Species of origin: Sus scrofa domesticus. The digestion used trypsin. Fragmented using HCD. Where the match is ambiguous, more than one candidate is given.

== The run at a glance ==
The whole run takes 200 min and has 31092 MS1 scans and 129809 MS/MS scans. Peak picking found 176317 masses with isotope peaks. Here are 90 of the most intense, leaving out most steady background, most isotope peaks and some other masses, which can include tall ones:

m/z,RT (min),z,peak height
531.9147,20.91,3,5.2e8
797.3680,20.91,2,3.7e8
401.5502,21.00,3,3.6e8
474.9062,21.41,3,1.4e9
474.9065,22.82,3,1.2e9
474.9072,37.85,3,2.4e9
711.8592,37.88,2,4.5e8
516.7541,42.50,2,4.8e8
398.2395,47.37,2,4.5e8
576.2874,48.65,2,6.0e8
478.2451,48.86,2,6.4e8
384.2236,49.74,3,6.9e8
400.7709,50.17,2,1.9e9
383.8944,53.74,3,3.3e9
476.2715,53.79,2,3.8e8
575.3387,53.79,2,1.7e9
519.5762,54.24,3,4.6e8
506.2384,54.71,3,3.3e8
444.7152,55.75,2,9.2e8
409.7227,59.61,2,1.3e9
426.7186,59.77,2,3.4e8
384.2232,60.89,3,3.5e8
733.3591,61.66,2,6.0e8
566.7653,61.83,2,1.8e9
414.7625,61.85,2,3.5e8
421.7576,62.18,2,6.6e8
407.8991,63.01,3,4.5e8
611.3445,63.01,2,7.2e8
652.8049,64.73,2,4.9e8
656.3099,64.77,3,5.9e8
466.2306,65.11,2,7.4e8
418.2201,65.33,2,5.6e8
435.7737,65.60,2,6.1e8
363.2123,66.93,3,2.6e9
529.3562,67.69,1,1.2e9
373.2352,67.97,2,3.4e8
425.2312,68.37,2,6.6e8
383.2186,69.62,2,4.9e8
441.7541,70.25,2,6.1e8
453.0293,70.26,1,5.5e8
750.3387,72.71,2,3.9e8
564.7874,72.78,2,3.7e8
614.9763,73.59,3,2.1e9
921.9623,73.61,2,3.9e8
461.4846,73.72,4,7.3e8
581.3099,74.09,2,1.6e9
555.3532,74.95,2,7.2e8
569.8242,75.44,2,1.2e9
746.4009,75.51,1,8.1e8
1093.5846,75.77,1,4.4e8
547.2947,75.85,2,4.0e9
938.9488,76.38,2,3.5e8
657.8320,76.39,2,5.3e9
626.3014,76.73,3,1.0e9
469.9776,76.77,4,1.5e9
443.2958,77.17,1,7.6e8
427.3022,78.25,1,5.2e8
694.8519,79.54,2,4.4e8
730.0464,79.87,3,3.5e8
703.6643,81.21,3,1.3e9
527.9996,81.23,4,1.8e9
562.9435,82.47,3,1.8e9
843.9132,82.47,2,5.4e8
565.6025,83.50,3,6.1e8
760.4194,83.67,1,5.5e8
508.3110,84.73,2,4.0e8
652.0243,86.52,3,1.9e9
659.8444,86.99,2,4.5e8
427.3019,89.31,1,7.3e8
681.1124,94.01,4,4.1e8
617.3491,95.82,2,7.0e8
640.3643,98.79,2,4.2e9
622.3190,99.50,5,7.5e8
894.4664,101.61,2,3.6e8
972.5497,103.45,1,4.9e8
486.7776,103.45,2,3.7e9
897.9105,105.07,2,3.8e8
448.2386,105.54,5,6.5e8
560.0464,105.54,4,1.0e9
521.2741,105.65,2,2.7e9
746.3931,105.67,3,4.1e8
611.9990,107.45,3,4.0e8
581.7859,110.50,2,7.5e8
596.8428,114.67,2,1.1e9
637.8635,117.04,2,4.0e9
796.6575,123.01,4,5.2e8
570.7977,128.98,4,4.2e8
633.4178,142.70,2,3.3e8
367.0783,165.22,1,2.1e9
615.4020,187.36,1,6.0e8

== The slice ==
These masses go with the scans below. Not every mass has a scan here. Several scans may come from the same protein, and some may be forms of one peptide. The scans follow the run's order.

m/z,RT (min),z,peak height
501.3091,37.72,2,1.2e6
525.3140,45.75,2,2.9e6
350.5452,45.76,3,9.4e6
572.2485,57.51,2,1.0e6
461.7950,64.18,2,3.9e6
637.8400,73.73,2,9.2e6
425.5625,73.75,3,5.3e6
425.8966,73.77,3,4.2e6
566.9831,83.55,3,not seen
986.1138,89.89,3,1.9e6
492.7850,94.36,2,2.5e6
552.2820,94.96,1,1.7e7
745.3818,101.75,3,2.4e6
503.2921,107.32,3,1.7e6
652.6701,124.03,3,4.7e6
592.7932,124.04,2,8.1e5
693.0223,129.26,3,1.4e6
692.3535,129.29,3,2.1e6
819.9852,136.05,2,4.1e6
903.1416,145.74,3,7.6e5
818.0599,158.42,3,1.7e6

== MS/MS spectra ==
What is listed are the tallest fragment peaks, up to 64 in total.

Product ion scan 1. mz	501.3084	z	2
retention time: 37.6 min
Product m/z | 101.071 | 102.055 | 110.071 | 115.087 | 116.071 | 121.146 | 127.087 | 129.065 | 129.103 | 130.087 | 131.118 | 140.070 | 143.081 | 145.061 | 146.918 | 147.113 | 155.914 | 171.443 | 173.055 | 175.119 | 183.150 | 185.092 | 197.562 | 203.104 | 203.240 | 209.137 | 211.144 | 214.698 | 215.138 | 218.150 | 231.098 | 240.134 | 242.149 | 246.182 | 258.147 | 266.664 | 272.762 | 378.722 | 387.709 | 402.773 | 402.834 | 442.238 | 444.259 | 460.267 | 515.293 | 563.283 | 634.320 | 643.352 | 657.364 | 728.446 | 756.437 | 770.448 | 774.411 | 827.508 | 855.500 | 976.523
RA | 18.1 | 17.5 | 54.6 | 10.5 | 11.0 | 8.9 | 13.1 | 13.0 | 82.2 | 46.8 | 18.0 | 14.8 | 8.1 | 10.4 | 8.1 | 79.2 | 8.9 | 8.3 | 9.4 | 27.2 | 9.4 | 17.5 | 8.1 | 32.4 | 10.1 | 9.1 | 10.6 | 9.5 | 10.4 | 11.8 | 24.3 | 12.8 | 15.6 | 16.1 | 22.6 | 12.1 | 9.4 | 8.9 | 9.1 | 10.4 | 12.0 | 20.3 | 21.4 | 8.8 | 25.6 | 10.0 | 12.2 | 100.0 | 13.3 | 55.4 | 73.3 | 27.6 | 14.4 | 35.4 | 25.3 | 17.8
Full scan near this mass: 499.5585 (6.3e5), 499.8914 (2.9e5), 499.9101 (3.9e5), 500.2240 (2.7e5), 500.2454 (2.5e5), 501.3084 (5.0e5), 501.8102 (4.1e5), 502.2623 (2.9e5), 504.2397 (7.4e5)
Ranked matches:
- (+43.01)-TIRQTIVK (confidence 0.65)
- RSTVAQLVK (confidence 0.10)
- something else (confidence 0.25)
The evidence is split between these peptides.
Identified fragments under the best match: 101.07 [immonium Q], 129.10 [y1-H2O], 130.09 [y1-NH3], 145.06 [b1], 147.11 [y1], 240.13 [b2-H2O], 246.18 [y2], 258.15 [b2], 378.72 [b6++], 643.35 [b5], 728.45 [a6], 756.44 [b6], 827.51 [a7], 855.50 [b7]

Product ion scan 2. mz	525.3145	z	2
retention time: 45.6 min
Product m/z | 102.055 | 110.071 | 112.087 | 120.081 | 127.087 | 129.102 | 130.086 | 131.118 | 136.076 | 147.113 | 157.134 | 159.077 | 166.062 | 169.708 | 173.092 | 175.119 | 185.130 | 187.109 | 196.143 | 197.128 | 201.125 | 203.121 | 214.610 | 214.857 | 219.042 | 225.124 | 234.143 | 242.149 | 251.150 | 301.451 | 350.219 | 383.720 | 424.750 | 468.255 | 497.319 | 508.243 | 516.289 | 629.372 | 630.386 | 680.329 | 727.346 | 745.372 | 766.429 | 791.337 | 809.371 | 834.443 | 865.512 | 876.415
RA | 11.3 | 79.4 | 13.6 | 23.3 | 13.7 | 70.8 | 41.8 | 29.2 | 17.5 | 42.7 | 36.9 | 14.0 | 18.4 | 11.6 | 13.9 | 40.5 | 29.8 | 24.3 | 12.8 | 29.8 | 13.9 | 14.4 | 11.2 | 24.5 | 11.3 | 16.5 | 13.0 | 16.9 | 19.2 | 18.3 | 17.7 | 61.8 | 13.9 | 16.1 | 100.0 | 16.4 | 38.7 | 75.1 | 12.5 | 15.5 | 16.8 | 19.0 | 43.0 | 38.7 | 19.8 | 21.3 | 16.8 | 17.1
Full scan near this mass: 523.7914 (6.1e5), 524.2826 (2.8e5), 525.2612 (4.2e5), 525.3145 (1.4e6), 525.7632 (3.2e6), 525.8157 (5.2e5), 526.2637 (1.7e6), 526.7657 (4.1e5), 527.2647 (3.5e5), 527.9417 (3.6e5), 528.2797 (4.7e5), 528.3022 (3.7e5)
Ranked matches:
- AIVHLVNQR (confidence 0.99)
Identified fragments: 110.07 [immonium H], 112.09 [immonium R-NH3], 157.13 [a2], 175.12 [y1], 185.13 [b2], 350.22 [int. IVH], 383.72 [y6++], 516.29 [y4], 629.37 [y5], 766.43 [y6]

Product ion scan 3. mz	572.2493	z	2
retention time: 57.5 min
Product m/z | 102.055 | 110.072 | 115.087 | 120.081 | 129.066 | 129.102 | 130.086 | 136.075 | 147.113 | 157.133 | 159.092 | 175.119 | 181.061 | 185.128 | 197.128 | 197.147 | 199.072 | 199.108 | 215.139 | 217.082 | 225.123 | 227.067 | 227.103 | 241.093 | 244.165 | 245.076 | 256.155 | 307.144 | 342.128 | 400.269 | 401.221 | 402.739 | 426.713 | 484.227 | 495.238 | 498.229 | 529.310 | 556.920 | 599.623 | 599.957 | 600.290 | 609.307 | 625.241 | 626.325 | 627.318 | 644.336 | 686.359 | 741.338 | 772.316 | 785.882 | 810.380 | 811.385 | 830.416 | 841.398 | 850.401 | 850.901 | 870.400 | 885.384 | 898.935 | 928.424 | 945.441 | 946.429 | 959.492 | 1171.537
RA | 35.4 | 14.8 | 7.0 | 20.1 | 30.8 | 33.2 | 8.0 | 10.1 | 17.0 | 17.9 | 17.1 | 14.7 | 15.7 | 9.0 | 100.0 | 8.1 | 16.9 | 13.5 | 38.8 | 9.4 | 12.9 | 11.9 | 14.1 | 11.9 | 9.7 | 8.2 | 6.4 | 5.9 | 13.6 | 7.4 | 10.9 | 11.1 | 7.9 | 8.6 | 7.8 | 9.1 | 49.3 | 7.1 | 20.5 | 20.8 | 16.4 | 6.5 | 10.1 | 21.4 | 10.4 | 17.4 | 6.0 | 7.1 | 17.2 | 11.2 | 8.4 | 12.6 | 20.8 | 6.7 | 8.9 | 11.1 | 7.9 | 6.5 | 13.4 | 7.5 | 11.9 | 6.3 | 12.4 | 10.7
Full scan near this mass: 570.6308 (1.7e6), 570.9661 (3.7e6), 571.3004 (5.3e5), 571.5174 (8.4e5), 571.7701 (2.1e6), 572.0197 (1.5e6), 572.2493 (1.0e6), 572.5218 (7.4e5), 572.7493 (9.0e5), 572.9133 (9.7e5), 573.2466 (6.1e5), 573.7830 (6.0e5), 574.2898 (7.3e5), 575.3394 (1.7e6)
Ranked matches:
- NGSLFC(+57.02)SAC(+57.02)K (confidence 0.90)
Identified fragments: 120.08 [immonium F], 129.10 [y1-H2O], 130.09 [y1-NH3], 147.11 [y1], 241.09 [b3-H2O], 307.14 [y2], 625.24 [y5], 772.32 [y6], 885.38 [y7]

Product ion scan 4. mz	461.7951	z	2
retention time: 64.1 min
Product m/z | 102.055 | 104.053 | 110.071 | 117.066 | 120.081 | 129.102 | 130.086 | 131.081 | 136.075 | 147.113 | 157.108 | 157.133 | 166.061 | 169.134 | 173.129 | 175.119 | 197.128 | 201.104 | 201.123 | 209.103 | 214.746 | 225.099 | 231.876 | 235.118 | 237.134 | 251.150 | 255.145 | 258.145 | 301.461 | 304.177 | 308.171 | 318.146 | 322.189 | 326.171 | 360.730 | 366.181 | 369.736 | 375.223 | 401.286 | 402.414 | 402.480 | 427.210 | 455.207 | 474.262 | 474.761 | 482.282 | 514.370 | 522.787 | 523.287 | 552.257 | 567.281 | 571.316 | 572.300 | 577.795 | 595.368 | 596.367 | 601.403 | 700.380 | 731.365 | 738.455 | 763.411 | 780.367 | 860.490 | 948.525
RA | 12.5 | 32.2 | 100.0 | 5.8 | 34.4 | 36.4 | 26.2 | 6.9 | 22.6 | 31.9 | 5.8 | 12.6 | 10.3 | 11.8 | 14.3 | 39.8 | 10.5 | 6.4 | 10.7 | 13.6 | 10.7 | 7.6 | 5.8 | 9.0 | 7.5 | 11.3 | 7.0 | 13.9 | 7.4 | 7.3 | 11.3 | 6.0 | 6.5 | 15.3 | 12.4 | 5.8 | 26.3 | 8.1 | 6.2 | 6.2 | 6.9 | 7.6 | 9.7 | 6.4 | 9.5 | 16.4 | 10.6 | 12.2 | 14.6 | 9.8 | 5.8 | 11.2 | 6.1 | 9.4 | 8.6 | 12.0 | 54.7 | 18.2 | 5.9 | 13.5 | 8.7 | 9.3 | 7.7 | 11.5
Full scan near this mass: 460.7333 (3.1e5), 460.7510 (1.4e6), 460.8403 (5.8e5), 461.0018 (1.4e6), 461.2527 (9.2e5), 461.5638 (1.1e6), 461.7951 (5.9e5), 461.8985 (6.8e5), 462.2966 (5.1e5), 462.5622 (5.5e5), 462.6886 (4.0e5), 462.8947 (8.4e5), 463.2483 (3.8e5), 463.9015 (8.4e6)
Ranked matches:
- ALHSLLLR (confidence 0.80)
- something else (confidence 0.20)
Identified fragments: 110.07 [immonium H], 157.11 [y1-H2O], 157.13 [a2], 175.12 [y1], 304.18 [b3-H2O], 322.19 [b3], 360.73 [y6-H2O++], 369.74 [y6++], 401.29 [y3], 514.37 [y4], 601.40 [y5], 738.46 [y6]

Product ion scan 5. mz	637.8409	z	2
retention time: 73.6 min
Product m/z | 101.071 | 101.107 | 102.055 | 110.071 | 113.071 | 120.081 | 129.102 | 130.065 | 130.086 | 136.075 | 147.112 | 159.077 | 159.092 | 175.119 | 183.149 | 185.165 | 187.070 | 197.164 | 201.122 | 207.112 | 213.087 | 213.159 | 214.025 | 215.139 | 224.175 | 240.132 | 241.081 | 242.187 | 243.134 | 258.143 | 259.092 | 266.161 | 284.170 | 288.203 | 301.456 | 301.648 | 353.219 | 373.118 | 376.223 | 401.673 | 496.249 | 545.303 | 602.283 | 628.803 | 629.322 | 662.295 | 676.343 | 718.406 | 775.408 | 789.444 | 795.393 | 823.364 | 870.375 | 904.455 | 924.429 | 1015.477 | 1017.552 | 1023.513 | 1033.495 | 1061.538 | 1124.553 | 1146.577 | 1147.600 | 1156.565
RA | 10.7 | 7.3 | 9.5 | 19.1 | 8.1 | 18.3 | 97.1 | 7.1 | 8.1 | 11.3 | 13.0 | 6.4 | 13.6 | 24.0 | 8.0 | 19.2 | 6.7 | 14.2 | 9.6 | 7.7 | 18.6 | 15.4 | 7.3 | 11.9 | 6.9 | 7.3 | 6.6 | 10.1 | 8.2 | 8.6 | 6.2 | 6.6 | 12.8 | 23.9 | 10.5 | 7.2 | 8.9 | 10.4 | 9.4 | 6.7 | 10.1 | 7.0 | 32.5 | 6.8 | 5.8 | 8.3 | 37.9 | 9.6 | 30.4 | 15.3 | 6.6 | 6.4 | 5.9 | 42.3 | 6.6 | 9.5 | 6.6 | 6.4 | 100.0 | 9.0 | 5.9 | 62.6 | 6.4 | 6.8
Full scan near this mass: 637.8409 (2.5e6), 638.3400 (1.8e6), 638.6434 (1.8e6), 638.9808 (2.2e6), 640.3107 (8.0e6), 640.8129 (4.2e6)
Ranked matches:
- KLEEVMQELR (confidence 0.99)
Identified fragments: 101.07 [immonium Q], 101.11 [a1], 102.06 [immonium E], 175.12 [y1], 224.18 [b2-H2O], 242.19 [b2], 288.20 [y2], 353.22 [b3-H2O], 545.30 [y4], 629.32 [prec-NH3++], 676.34 [y5], 775.41 [y6], 904.46 [y7], 1015.48 [y8-H2O], 1033.50 [y8], 1146.58 [y9]

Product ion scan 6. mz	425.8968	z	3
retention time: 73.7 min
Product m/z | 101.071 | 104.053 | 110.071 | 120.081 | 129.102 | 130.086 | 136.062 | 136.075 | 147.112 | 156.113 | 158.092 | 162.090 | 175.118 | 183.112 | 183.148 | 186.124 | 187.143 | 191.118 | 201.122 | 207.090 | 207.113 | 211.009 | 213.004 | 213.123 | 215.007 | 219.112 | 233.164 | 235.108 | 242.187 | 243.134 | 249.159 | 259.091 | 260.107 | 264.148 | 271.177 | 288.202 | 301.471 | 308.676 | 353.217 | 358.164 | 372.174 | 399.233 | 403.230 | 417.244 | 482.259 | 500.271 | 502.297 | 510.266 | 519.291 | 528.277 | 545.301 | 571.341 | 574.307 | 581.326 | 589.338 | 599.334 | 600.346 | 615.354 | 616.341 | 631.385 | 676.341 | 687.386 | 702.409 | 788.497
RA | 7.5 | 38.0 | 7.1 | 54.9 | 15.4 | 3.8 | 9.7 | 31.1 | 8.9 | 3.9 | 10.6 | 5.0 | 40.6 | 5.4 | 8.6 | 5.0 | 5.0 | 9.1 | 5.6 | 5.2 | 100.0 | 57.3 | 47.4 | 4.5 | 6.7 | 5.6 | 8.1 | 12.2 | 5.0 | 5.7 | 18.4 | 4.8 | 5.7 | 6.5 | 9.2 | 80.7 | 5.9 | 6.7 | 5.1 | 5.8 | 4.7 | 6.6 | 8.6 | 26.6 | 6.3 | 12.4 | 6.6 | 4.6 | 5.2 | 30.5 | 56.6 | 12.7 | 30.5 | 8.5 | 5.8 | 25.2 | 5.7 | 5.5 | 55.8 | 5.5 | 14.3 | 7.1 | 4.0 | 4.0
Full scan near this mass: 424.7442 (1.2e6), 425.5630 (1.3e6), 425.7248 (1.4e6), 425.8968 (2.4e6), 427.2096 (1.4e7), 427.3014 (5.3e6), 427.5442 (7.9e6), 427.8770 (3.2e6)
Ranked matches:
- KLEEVMQELR isolated at M+1 (confidence 0.99)
Identified fragments: 101.07 [immonium Q], 104.05 [immonium M], 158.09 [y1-NH3], 175.12 [y1], 242.19 [b2], 264.15 [y4-H2O++], 271.18 [y2-NH3], 288.20 [y2], 353.22 [b3-H2O], 372.17 [int. LEE], 399.23 [y3-H2O], 417.24 [y3], 482.26 [b4-H2O], 500.27 [b4], 528.28 [y4-NH3], 545.30 [y4], 571.34 [a5], 581.33 [b5-H2O], 599.33 [b5], 676.34 [y5]

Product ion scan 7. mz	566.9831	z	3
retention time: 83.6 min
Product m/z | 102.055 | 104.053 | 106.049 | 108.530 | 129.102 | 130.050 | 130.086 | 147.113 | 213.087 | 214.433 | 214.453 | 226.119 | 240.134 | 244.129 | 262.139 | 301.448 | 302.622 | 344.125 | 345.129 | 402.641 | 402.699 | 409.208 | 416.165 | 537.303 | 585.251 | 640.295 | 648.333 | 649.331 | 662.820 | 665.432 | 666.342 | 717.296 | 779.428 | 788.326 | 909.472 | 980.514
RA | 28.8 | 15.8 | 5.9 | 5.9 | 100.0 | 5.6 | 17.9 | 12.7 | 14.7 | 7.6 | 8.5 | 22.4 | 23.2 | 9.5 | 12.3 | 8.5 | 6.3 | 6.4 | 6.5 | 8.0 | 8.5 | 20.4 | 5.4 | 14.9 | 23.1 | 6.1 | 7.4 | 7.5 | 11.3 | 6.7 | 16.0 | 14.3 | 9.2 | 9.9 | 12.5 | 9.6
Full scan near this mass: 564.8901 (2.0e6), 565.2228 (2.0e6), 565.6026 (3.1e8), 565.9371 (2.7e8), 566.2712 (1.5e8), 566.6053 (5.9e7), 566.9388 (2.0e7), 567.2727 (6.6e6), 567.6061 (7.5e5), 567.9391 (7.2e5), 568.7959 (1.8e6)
Ranked matches: no peptide assigned

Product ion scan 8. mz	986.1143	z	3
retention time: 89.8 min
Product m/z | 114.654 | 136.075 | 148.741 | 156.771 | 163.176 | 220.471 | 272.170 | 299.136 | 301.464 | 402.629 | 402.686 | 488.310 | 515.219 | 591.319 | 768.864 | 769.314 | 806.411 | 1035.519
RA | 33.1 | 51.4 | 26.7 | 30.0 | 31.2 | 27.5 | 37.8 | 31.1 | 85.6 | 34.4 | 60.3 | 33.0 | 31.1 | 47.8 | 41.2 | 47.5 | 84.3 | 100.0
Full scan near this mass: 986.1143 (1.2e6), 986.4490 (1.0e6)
Ranked matches:
- GGYDGYRPSFSNTPNSGYTQSQFTAPR isolated at M+1 (confidence 0.55)
- something else (confidence 0.45)
Identified fragments: 136.08 [immonium Y], 272.17 [y2], 591.32 [y5], 768.86 [y14-NH3++], 769.31 [b7], 806.41 [y7], 1035.52 [y9]

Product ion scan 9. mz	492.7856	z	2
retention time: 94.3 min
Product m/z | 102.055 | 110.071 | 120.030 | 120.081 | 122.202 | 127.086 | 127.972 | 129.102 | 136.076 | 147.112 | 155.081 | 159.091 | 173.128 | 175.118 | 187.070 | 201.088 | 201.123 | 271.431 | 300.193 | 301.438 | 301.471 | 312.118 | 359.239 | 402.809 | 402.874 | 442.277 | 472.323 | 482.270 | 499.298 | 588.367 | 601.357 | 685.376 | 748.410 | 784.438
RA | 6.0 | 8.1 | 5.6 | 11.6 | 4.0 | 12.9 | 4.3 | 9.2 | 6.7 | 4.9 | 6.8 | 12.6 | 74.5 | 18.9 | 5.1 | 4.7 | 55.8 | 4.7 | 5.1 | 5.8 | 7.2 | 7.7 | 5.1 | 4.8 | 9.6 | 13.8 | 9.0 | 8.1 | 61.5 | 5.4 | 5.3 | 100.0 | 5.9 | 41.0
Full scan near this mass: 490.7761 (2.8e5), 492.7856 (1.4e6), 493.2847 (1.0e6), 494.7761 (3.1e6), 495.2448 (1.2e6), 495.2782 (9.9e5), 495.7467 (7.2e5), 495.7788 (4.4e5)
Ranked matches:
- SLVWGPGLR (confidence 0.99)
Identified fragments: 127.09 [int. GP-CO], 155.08 [int. GP], 159.09 [immonium W], 173.13 [a2], 175.12 [y1], 201.12 [b2], 300.19 [b3], 442.28 [y4], 482.27 [y5-NH3], 499.30 [y5], 685.38 [y6], 784.44 [y7]

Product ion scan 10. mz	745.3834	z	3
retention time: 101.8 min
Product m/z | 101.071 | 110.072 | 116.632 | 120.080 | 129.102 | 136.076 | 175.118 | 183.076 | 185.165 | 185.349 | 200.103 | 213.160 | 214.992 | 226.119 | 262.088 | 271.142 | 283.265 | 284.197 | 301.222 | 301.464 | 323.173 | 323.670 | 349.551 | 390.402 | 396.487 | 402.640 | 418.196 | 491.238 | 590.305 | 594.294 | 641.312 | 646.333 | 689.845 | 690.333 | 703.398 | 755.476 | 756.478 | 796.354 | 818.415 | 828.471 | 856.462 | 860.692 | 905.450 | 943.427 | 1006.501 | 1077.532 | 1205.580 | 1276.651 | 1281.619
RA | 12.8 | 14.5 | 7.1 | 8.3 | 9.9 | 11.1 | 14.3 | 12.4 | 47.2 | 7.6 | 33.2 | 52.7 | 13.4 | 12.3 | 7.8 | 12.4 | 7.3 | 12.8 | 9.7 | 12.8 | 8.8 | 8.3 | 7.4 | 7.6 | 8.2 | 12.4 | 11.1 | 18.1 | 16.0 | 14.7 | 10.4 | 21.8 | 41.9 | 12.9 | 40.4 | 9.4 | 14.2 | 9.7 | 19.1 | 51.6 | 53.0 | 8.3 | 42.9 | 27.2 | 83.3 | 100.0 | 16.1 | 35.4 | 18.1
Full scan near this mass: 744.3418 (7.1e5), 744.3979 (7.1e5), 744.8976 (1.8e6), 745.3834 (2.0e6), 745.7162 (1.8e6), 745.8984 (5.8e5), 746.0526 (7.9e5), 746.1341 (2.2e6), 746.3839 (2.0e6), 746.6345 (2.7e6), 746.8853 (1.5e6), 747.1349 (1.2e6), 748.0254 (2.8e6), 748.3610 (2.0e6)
Ranked matches:
- RPATGYPLPPQIFNESQYR (confidence 0.90)
Identified fragments: 101.07 [immonium Q], 120.08 [immonium F], 136.08 [immonium Y], 175.12 [y1], 323.17 [int. PPQ], 323.67 [b6++], 641.31 [y10++], 646.33 [b6], 689.85 [y11++], 796.35 [y6], 828.47 [a8], 856.46 [b8], 943.43 [y7], 1281.62 [y10]
Likely co-fragmented peptide: VLAQATSDLVNAMR (2+, m/z 744.90): 213.16 [b2], 284.20 [b3], 491.24 [y4], 590.31 [y5], 818.42 [y7], 905.45 [y8], 1006.50 [y9], 1077.53 [y10]

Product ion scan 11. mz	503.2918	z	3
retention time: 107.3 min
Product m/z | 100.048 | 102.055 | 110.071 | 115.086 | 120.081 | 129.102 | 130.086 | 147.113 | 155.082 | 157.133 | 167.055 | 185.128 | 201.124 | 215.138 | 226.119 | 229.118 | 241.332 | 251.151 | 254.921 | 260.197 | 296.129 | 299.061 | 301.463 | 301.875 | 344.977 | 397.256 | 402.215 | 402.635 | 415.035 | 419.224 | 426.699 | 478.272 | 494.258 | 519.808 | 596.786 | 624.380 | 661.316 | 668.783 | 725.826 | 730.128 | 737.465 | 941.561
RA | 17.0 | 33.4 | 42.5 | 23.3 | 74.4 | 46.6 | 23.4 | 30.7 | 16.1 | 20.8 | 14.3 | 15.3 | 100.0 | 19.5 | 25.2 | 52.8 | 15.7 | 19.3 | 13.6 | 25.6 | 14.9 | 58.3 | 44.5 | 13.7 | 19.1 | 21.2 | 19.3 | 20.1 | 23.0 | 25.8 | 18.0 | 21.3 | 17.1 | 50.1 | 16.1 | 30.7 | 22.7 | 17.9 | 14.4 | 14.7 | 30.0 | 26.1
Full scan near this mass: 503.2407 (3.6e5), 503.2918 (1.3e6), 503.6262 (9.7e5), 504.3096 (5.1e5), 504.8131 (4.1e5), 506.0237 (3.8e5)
Ranked matches:
- VEIAGPGFINIHLK (confidence 0.99)
Identified fragments: 102.06 [immonium E], 110.07 [immonium H], 120.08 [immonium F], 129.10 [y1-H2O], 130.09 [y1-NH3], 147.11 [y1], 155.08 [int. GP], 157.13 [int. IA-CO], 185.13 [int. IA], 201.12 [a2], 226.12 [int. AGP], 229.12 [b2], 251.15 [int. IH], 260.20 [y2], 397.26 [y3], 519.81 [y9++], 624.38 [y5], 737.47 [y6], 941.56 [y8]

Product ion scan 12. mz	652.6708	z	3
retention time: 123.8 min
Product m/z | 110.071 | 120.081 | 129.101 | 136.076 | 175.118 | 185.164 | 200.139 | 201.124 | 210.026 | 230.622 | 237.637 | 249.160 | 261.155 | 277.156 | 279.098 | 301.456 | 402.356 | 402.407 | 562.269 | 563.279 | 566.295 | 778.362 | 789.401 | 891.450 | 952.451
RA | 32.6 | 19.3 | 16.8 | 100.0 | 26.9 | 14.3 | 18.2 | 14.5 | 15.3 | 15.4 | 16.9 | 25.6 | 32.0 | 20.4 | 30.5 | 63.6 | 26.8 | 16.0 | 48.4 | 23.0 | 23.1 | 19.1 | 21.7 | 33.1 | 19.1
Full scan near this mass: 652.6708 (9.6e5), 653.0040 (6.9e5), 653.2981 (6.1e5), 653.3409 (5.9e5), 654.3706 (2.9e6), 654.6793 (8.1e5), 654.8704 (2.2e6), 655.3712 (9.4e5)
Ranked matches:
- LDSLHPDLIYNISWNR (confidence 0.90)
Identified fragments: 110.07 [immonium H], 136.08 [immonium Y], 175.12 [y1], 201.12 [a2], 562.27 [y4], 566.30 [b5], 778.36 [b7], 789.40 [y6], 891.45 [b8], 952.45 [y7]

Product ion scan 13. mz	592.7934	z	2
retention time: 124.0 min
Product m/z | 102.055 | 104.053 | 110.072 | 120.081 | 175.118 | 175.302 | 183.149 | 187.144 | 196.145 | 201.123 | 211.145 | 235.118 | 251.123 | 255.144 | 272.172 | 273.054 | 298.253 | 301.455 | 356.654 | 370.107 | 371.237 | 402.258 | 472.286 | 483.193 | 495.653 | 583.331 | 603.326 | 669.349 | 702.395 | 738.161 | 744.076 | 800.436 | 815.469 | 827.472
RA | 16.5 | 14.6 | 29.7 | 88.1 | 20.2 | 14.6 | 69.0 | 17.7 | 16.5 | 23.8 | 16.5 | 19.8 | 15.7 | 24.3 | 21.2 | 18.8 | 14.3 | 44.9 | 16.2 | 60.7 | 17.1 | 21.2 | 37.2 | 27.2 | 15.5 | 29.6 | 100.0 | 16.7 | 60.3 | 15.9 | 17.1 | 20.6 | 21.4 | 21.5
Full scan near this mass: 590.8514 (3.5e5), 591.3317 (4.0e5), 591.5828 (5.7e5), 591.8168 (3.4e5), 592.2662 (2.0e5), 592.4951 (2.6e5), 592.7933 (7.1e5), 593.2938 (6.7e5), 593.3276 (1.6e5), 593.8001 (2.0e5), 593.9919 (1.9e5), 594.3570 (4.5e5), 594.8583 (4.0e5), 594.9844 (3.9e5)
Ranked matches:
- C(+39.99)EPIVMTVPR (confidence 0.75)
- something else (confidence 0.25)
Identified fragments: 102.06 [immonium E], 104.05 [immonium M], 175.12 [y1], 183.15 [int. PI-CO], 201.12 [int. TV], 211.15 [int. PI], 255.14 [y2-NH3], 272.17 [y2], 273.05 [b2], 370.11 [b3], 371.24 [y3], 472.29 [y4], 483.19 [b4], 603.33 [y5], 702.40 [y6], 815.47 [y7]

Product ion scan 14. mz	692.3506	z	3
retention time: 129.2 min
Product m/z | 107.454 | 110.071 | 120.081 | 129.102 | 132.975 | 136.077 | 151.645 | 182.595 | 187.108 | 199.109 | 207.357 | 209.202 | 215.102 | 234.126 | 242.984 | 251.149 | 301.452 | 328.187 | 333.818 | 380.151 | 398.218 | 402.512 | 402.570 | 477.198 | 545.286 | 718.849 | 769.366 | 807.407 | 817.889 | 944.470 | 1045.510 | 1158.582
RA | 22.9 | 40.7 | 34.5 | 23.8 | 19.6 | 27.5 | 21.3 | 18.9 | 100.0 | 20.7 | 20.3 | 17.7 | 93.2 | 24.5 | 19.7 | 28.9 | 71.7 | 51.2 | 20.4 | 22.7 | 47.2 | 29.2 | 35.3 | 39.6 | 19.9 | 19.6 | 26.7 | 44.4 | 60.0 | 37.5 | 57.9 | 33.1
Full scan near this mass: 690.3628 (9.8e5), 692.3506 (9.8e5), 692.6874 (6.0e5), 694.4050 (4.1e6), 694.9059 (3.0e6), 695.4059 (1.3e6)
Ranked matches:
- DVILPTYDITHSTLEAMR (confidence 0.99)
Identified fragments: 110.07 [immonium H], 136.08 [immonium Y], 187.11 [a2], 199.11 [int. PT], 215.10 [b2], 328.19 [b3], 477.20 [int. PTYD], 718.85 [y12++], 769.37 [y13++], 807.41 [y7], 817.89 [y14++], 944.47 [y8], 1045.51 [y9], 1158.58 [y10]

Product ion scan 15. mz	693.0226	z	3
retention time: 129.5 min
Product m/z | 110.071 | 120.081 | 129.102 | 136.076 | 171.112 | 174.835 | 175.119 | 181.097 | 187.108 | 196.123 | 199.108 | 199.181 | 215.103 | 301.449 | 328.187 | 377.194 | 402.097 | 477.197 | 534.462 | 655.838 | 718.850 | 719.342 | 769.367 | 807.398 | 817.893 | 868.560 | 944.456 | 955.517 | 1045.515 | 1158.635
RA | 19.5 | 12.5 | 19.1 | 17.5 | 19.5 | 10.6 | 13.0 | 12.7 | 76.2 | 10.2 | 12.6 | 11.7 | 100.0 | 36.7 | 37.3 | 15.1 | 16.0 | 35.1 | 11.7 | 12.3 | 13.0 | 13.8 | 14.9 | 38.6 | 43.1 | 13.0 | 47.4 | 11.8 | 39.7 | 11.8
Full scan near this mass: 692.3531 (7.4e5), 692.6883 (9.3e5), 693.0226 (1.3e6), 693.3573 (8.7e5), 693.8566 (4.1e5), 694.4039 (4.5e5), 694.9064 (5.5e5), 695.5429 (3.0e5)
Ranked matches:
- DVILPTYDITHSTLEAMR isolated at M+2 (confidence 0.99)
Identified fragments: 110.07 [immonium H], 136.08 [immonium Y], 171.11 [int. PT-CO], 175.12 [y1], 181.10 [int. PT-H2O], 187.11 [a2], 199.11 [int. PT], 215.10 [b2], 328.19 [b3], 377.19 [y3], 477.20 [int. PTYD], 718.85 [y12++], 769.37 [y13++], 807.40 [y7], 817.89 [y14++], 944.46 [y8], 1045.52 [y9]

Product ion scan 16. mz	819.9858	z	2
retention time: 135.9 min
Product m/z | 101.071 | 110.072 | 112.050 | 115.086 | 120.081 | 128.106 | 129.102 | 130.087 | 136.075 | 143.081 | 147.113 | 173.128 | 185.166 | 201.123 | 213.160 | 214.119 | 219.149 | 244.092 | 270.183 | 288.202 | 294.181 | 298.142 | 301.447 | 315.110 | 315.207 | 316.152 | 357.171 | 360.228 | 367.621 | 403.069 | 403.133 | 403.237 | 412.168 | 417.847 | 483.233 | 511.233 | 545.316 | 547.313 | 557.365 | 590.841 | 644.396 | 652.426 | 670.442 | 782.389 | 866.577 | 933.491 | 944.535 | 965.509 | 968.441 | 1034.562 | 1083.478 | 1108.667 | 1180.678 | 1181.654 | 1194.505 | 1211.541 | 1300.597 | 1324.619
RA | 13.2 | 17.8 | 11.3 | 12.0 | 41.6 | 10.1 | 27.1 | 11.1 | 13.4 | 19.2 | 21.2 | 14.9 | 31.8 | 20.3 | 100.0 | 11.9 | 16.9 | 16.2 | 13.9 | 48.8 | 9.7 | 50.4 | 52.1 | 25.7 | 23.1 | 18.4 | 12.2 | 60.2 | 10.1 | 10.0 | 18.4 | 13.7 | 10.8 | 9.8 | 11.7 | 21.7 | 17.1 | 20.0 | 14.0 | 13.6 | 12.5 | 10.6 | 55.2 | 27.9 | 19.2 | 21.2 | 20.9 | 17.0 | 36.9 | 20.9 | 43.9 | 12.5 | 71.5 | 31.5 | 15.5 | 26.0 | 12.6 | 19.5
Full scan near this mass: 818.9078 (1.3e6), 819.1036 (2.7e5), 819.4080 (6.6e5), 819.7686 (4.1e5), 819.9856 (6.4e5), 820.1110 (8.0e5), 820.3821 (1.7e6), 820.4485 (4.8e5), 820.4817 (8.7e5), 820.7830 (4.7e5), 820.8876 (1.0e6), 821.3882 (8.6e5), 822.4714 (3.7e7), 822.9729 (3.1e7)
Ranked matches:
- IVFVPGC(+57.02)PVPLTIVK (confidence 0.90)
Identified fragments: 120.08 [immonium F], 129.10 [y1-H2O], 130.09 [y1-NH3], 147.11 [y1], 185.17 [a2], 213.16 [b2], 294.18 [int. PVP], 315.11 [int. PGC(+57.02)], 360.23 [b3], 511.23 [int. PGC(+57.02)PV], 590.84 [y11++], 866.58 [y8], 1180.68 [y11]
Likely co-fragmented peptide: DSLLQDGEFTMDLR (2+, m/z 820.38): 288.20 [y2], 316.15 [b3], 782.39 [y6], 1083.48 [y9], 1211.54 [y10], 1324.62 [y11]

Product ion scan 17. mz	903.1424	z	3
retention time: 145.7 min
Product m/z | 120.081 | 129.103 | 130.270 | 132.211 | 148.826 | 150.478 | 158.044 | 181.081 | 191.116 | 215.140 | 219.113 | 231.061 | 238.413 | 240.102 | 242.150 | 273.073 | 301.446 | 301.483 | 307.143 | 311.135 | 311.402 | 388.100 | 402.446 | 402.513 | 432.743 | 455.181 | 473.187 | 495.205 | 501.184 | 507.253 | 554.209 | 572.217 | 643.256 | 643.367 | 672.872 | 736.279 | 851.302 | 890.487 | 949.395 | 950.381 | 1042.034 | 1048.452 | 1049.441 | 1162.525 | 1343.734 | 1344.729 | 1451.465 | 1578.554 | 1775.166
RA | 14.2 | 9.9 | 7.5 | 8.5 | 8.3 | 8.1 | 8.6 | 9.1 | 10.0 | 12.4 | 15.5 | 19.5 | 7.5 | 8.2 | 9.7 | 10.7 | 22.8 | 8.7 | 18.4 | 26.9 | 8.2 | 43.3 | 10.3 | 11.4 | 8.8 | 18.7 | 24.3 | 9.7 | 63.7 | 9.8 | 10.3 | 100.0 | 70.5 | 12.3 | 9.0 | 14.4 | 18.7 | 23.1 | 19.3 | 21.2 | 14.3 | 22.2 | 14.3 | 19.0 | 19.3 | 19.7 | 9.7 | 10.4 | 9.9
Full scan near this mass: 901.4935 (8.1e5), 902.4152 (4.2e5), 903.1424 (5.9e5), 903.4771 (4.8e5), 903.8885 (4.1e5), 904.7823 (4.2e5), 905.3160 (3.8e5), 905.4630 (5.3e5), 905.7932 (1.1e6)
Ranked matches: none found

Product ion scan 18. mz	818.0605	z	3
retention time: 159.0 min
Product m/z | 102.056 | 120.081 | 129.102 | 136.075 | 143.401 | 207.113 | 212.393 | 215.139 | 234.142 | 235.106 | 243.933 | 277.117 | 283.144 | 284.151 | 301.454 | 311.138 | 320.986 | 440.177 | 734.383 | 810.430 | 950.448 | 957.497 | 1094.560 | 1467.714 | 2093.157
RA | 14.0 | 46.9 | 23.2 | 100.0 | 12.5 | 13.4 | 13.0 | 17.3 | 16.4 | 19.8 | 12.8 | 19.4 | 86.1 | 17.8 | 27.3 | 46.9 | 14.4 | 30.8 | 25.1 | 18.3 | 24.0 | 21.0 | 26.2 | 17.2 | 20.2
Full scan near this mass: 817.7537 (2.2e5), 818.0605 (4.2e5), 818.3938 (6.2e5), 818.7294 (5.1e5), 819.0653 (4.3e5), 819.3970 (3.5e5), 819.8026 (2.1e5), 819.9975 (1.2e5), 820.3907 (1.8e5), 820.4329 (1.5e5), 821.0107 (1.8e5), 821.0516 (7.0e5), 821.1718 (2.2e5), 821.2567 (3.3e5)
Ranked matches:
- YFEITDESPYIHFLNTFTSK (confidence 0.90)
Identified fragments: 102.06 [immonium E], 120.08 [immonium F], 129.10 [y1-H2O], 136.08 [immonium Y], 215.14 [int. IT], 234.14 [y2], 277.12 [int. FE], 283.14 [a2], 311.14 [b2], 440.18 [b3], 734.38 [y12++], 810.43 [y7], 950.45 [y16++], 957.50 [y8], 1094.56 [y9]

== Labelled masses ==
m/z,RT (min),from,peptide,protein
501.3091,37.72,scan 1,(+43.01)-TIRQTIVK (uncertain),"STX4, if the peptide is right"
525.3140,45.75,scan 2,AIVHLVNQR,PAFAH1B3
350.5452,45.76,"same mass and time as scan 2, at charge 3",AIVHLVNQR,PAFAH1B3
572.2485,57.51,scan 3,NGSLFC(+57.02)SAC(+57.02)K,Coronin (A0A8D1BZ38)
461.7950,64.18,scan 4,ALHSLLLR (uncertain),"PAFAH1B3, if the peptide is right"
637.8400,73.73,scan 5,KLEEVMQELR,Coronin (A0A8D1BZ38)
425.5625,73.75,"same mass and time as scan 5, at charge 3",KLEEVMQELR,Coronin (A0A8D1BZ38)
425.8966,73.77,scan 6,KLEEVMQELR isolated at M+1,Coronin (A0A8D1BZ38)
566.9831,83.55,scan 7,unassigned,-
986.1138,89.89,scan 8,GGYDGYRPSFSNTPNSGYTQSQFTAPR isolated at M+1 (uncertain),"CAPRIN1, if the peptide is right"
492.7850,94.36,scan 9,SLVWGPGLR,Glycosyl transferase CAP10 domain-containing protein (A0A8D1EC06)
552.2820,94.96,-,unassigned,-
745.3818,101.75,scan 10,RPATGYPLPPQIFNESQYR,SH3 domain-binding glutamic acid-rich-like protein 1 (A0A8D1KWS4)
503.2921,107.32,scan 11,VEIAGPGFINIHLK,RARS1
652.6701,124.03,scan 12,LDSLHPDLIYNISWNR,Coronin (A0A8D1BZ38)
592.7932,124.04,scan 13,C(+39.99)EPIVMTVPR (uncertain),"Coronin (A0A8D1BZ38), if the peptide is right"
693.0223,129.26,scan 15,DVILPTYDITHSTLEAMR isolated at M+2,Glycosyl transferase CAP10 domain-containing protein (A0A8D1EC06)
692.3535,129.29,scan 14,DVILPTYDITHSTLEAMR,Glycosyl transferase CAP10 domain-containing protein (A0A8D1EC06)
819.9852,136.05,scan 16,IVFVPGC(+57.02)PVPLTIVK,RARS1
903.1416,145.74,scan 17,unassigned,-
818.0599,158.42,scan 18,YFEITDESPYIHFLNTFTSK,Coronin (A0A8D1BZ38)

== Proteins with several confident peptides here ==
- Scans 3, 5, 6, 12 and 18: 4 peptides of Coronin (A0A8D1BZ38). These scans cover residues 200-225, 323-342 and 482-491 of its 519 residues. Scan 13 may belong here too.
- Scans 9, 14 and 15: 2 peptides of Glycosyl transferase CAP10 domain-containing protein (A0A8D1EC06). These scans cover residues 32-40 and 271-288 of its 508 residues.
- Scans 11 and 16: 2 peptides of Arginine--tRNA ligase, cytoplasmic (RARS1, A0A4X1U740). These scans cover residues 154-167 and 363-377 of its 665 residues.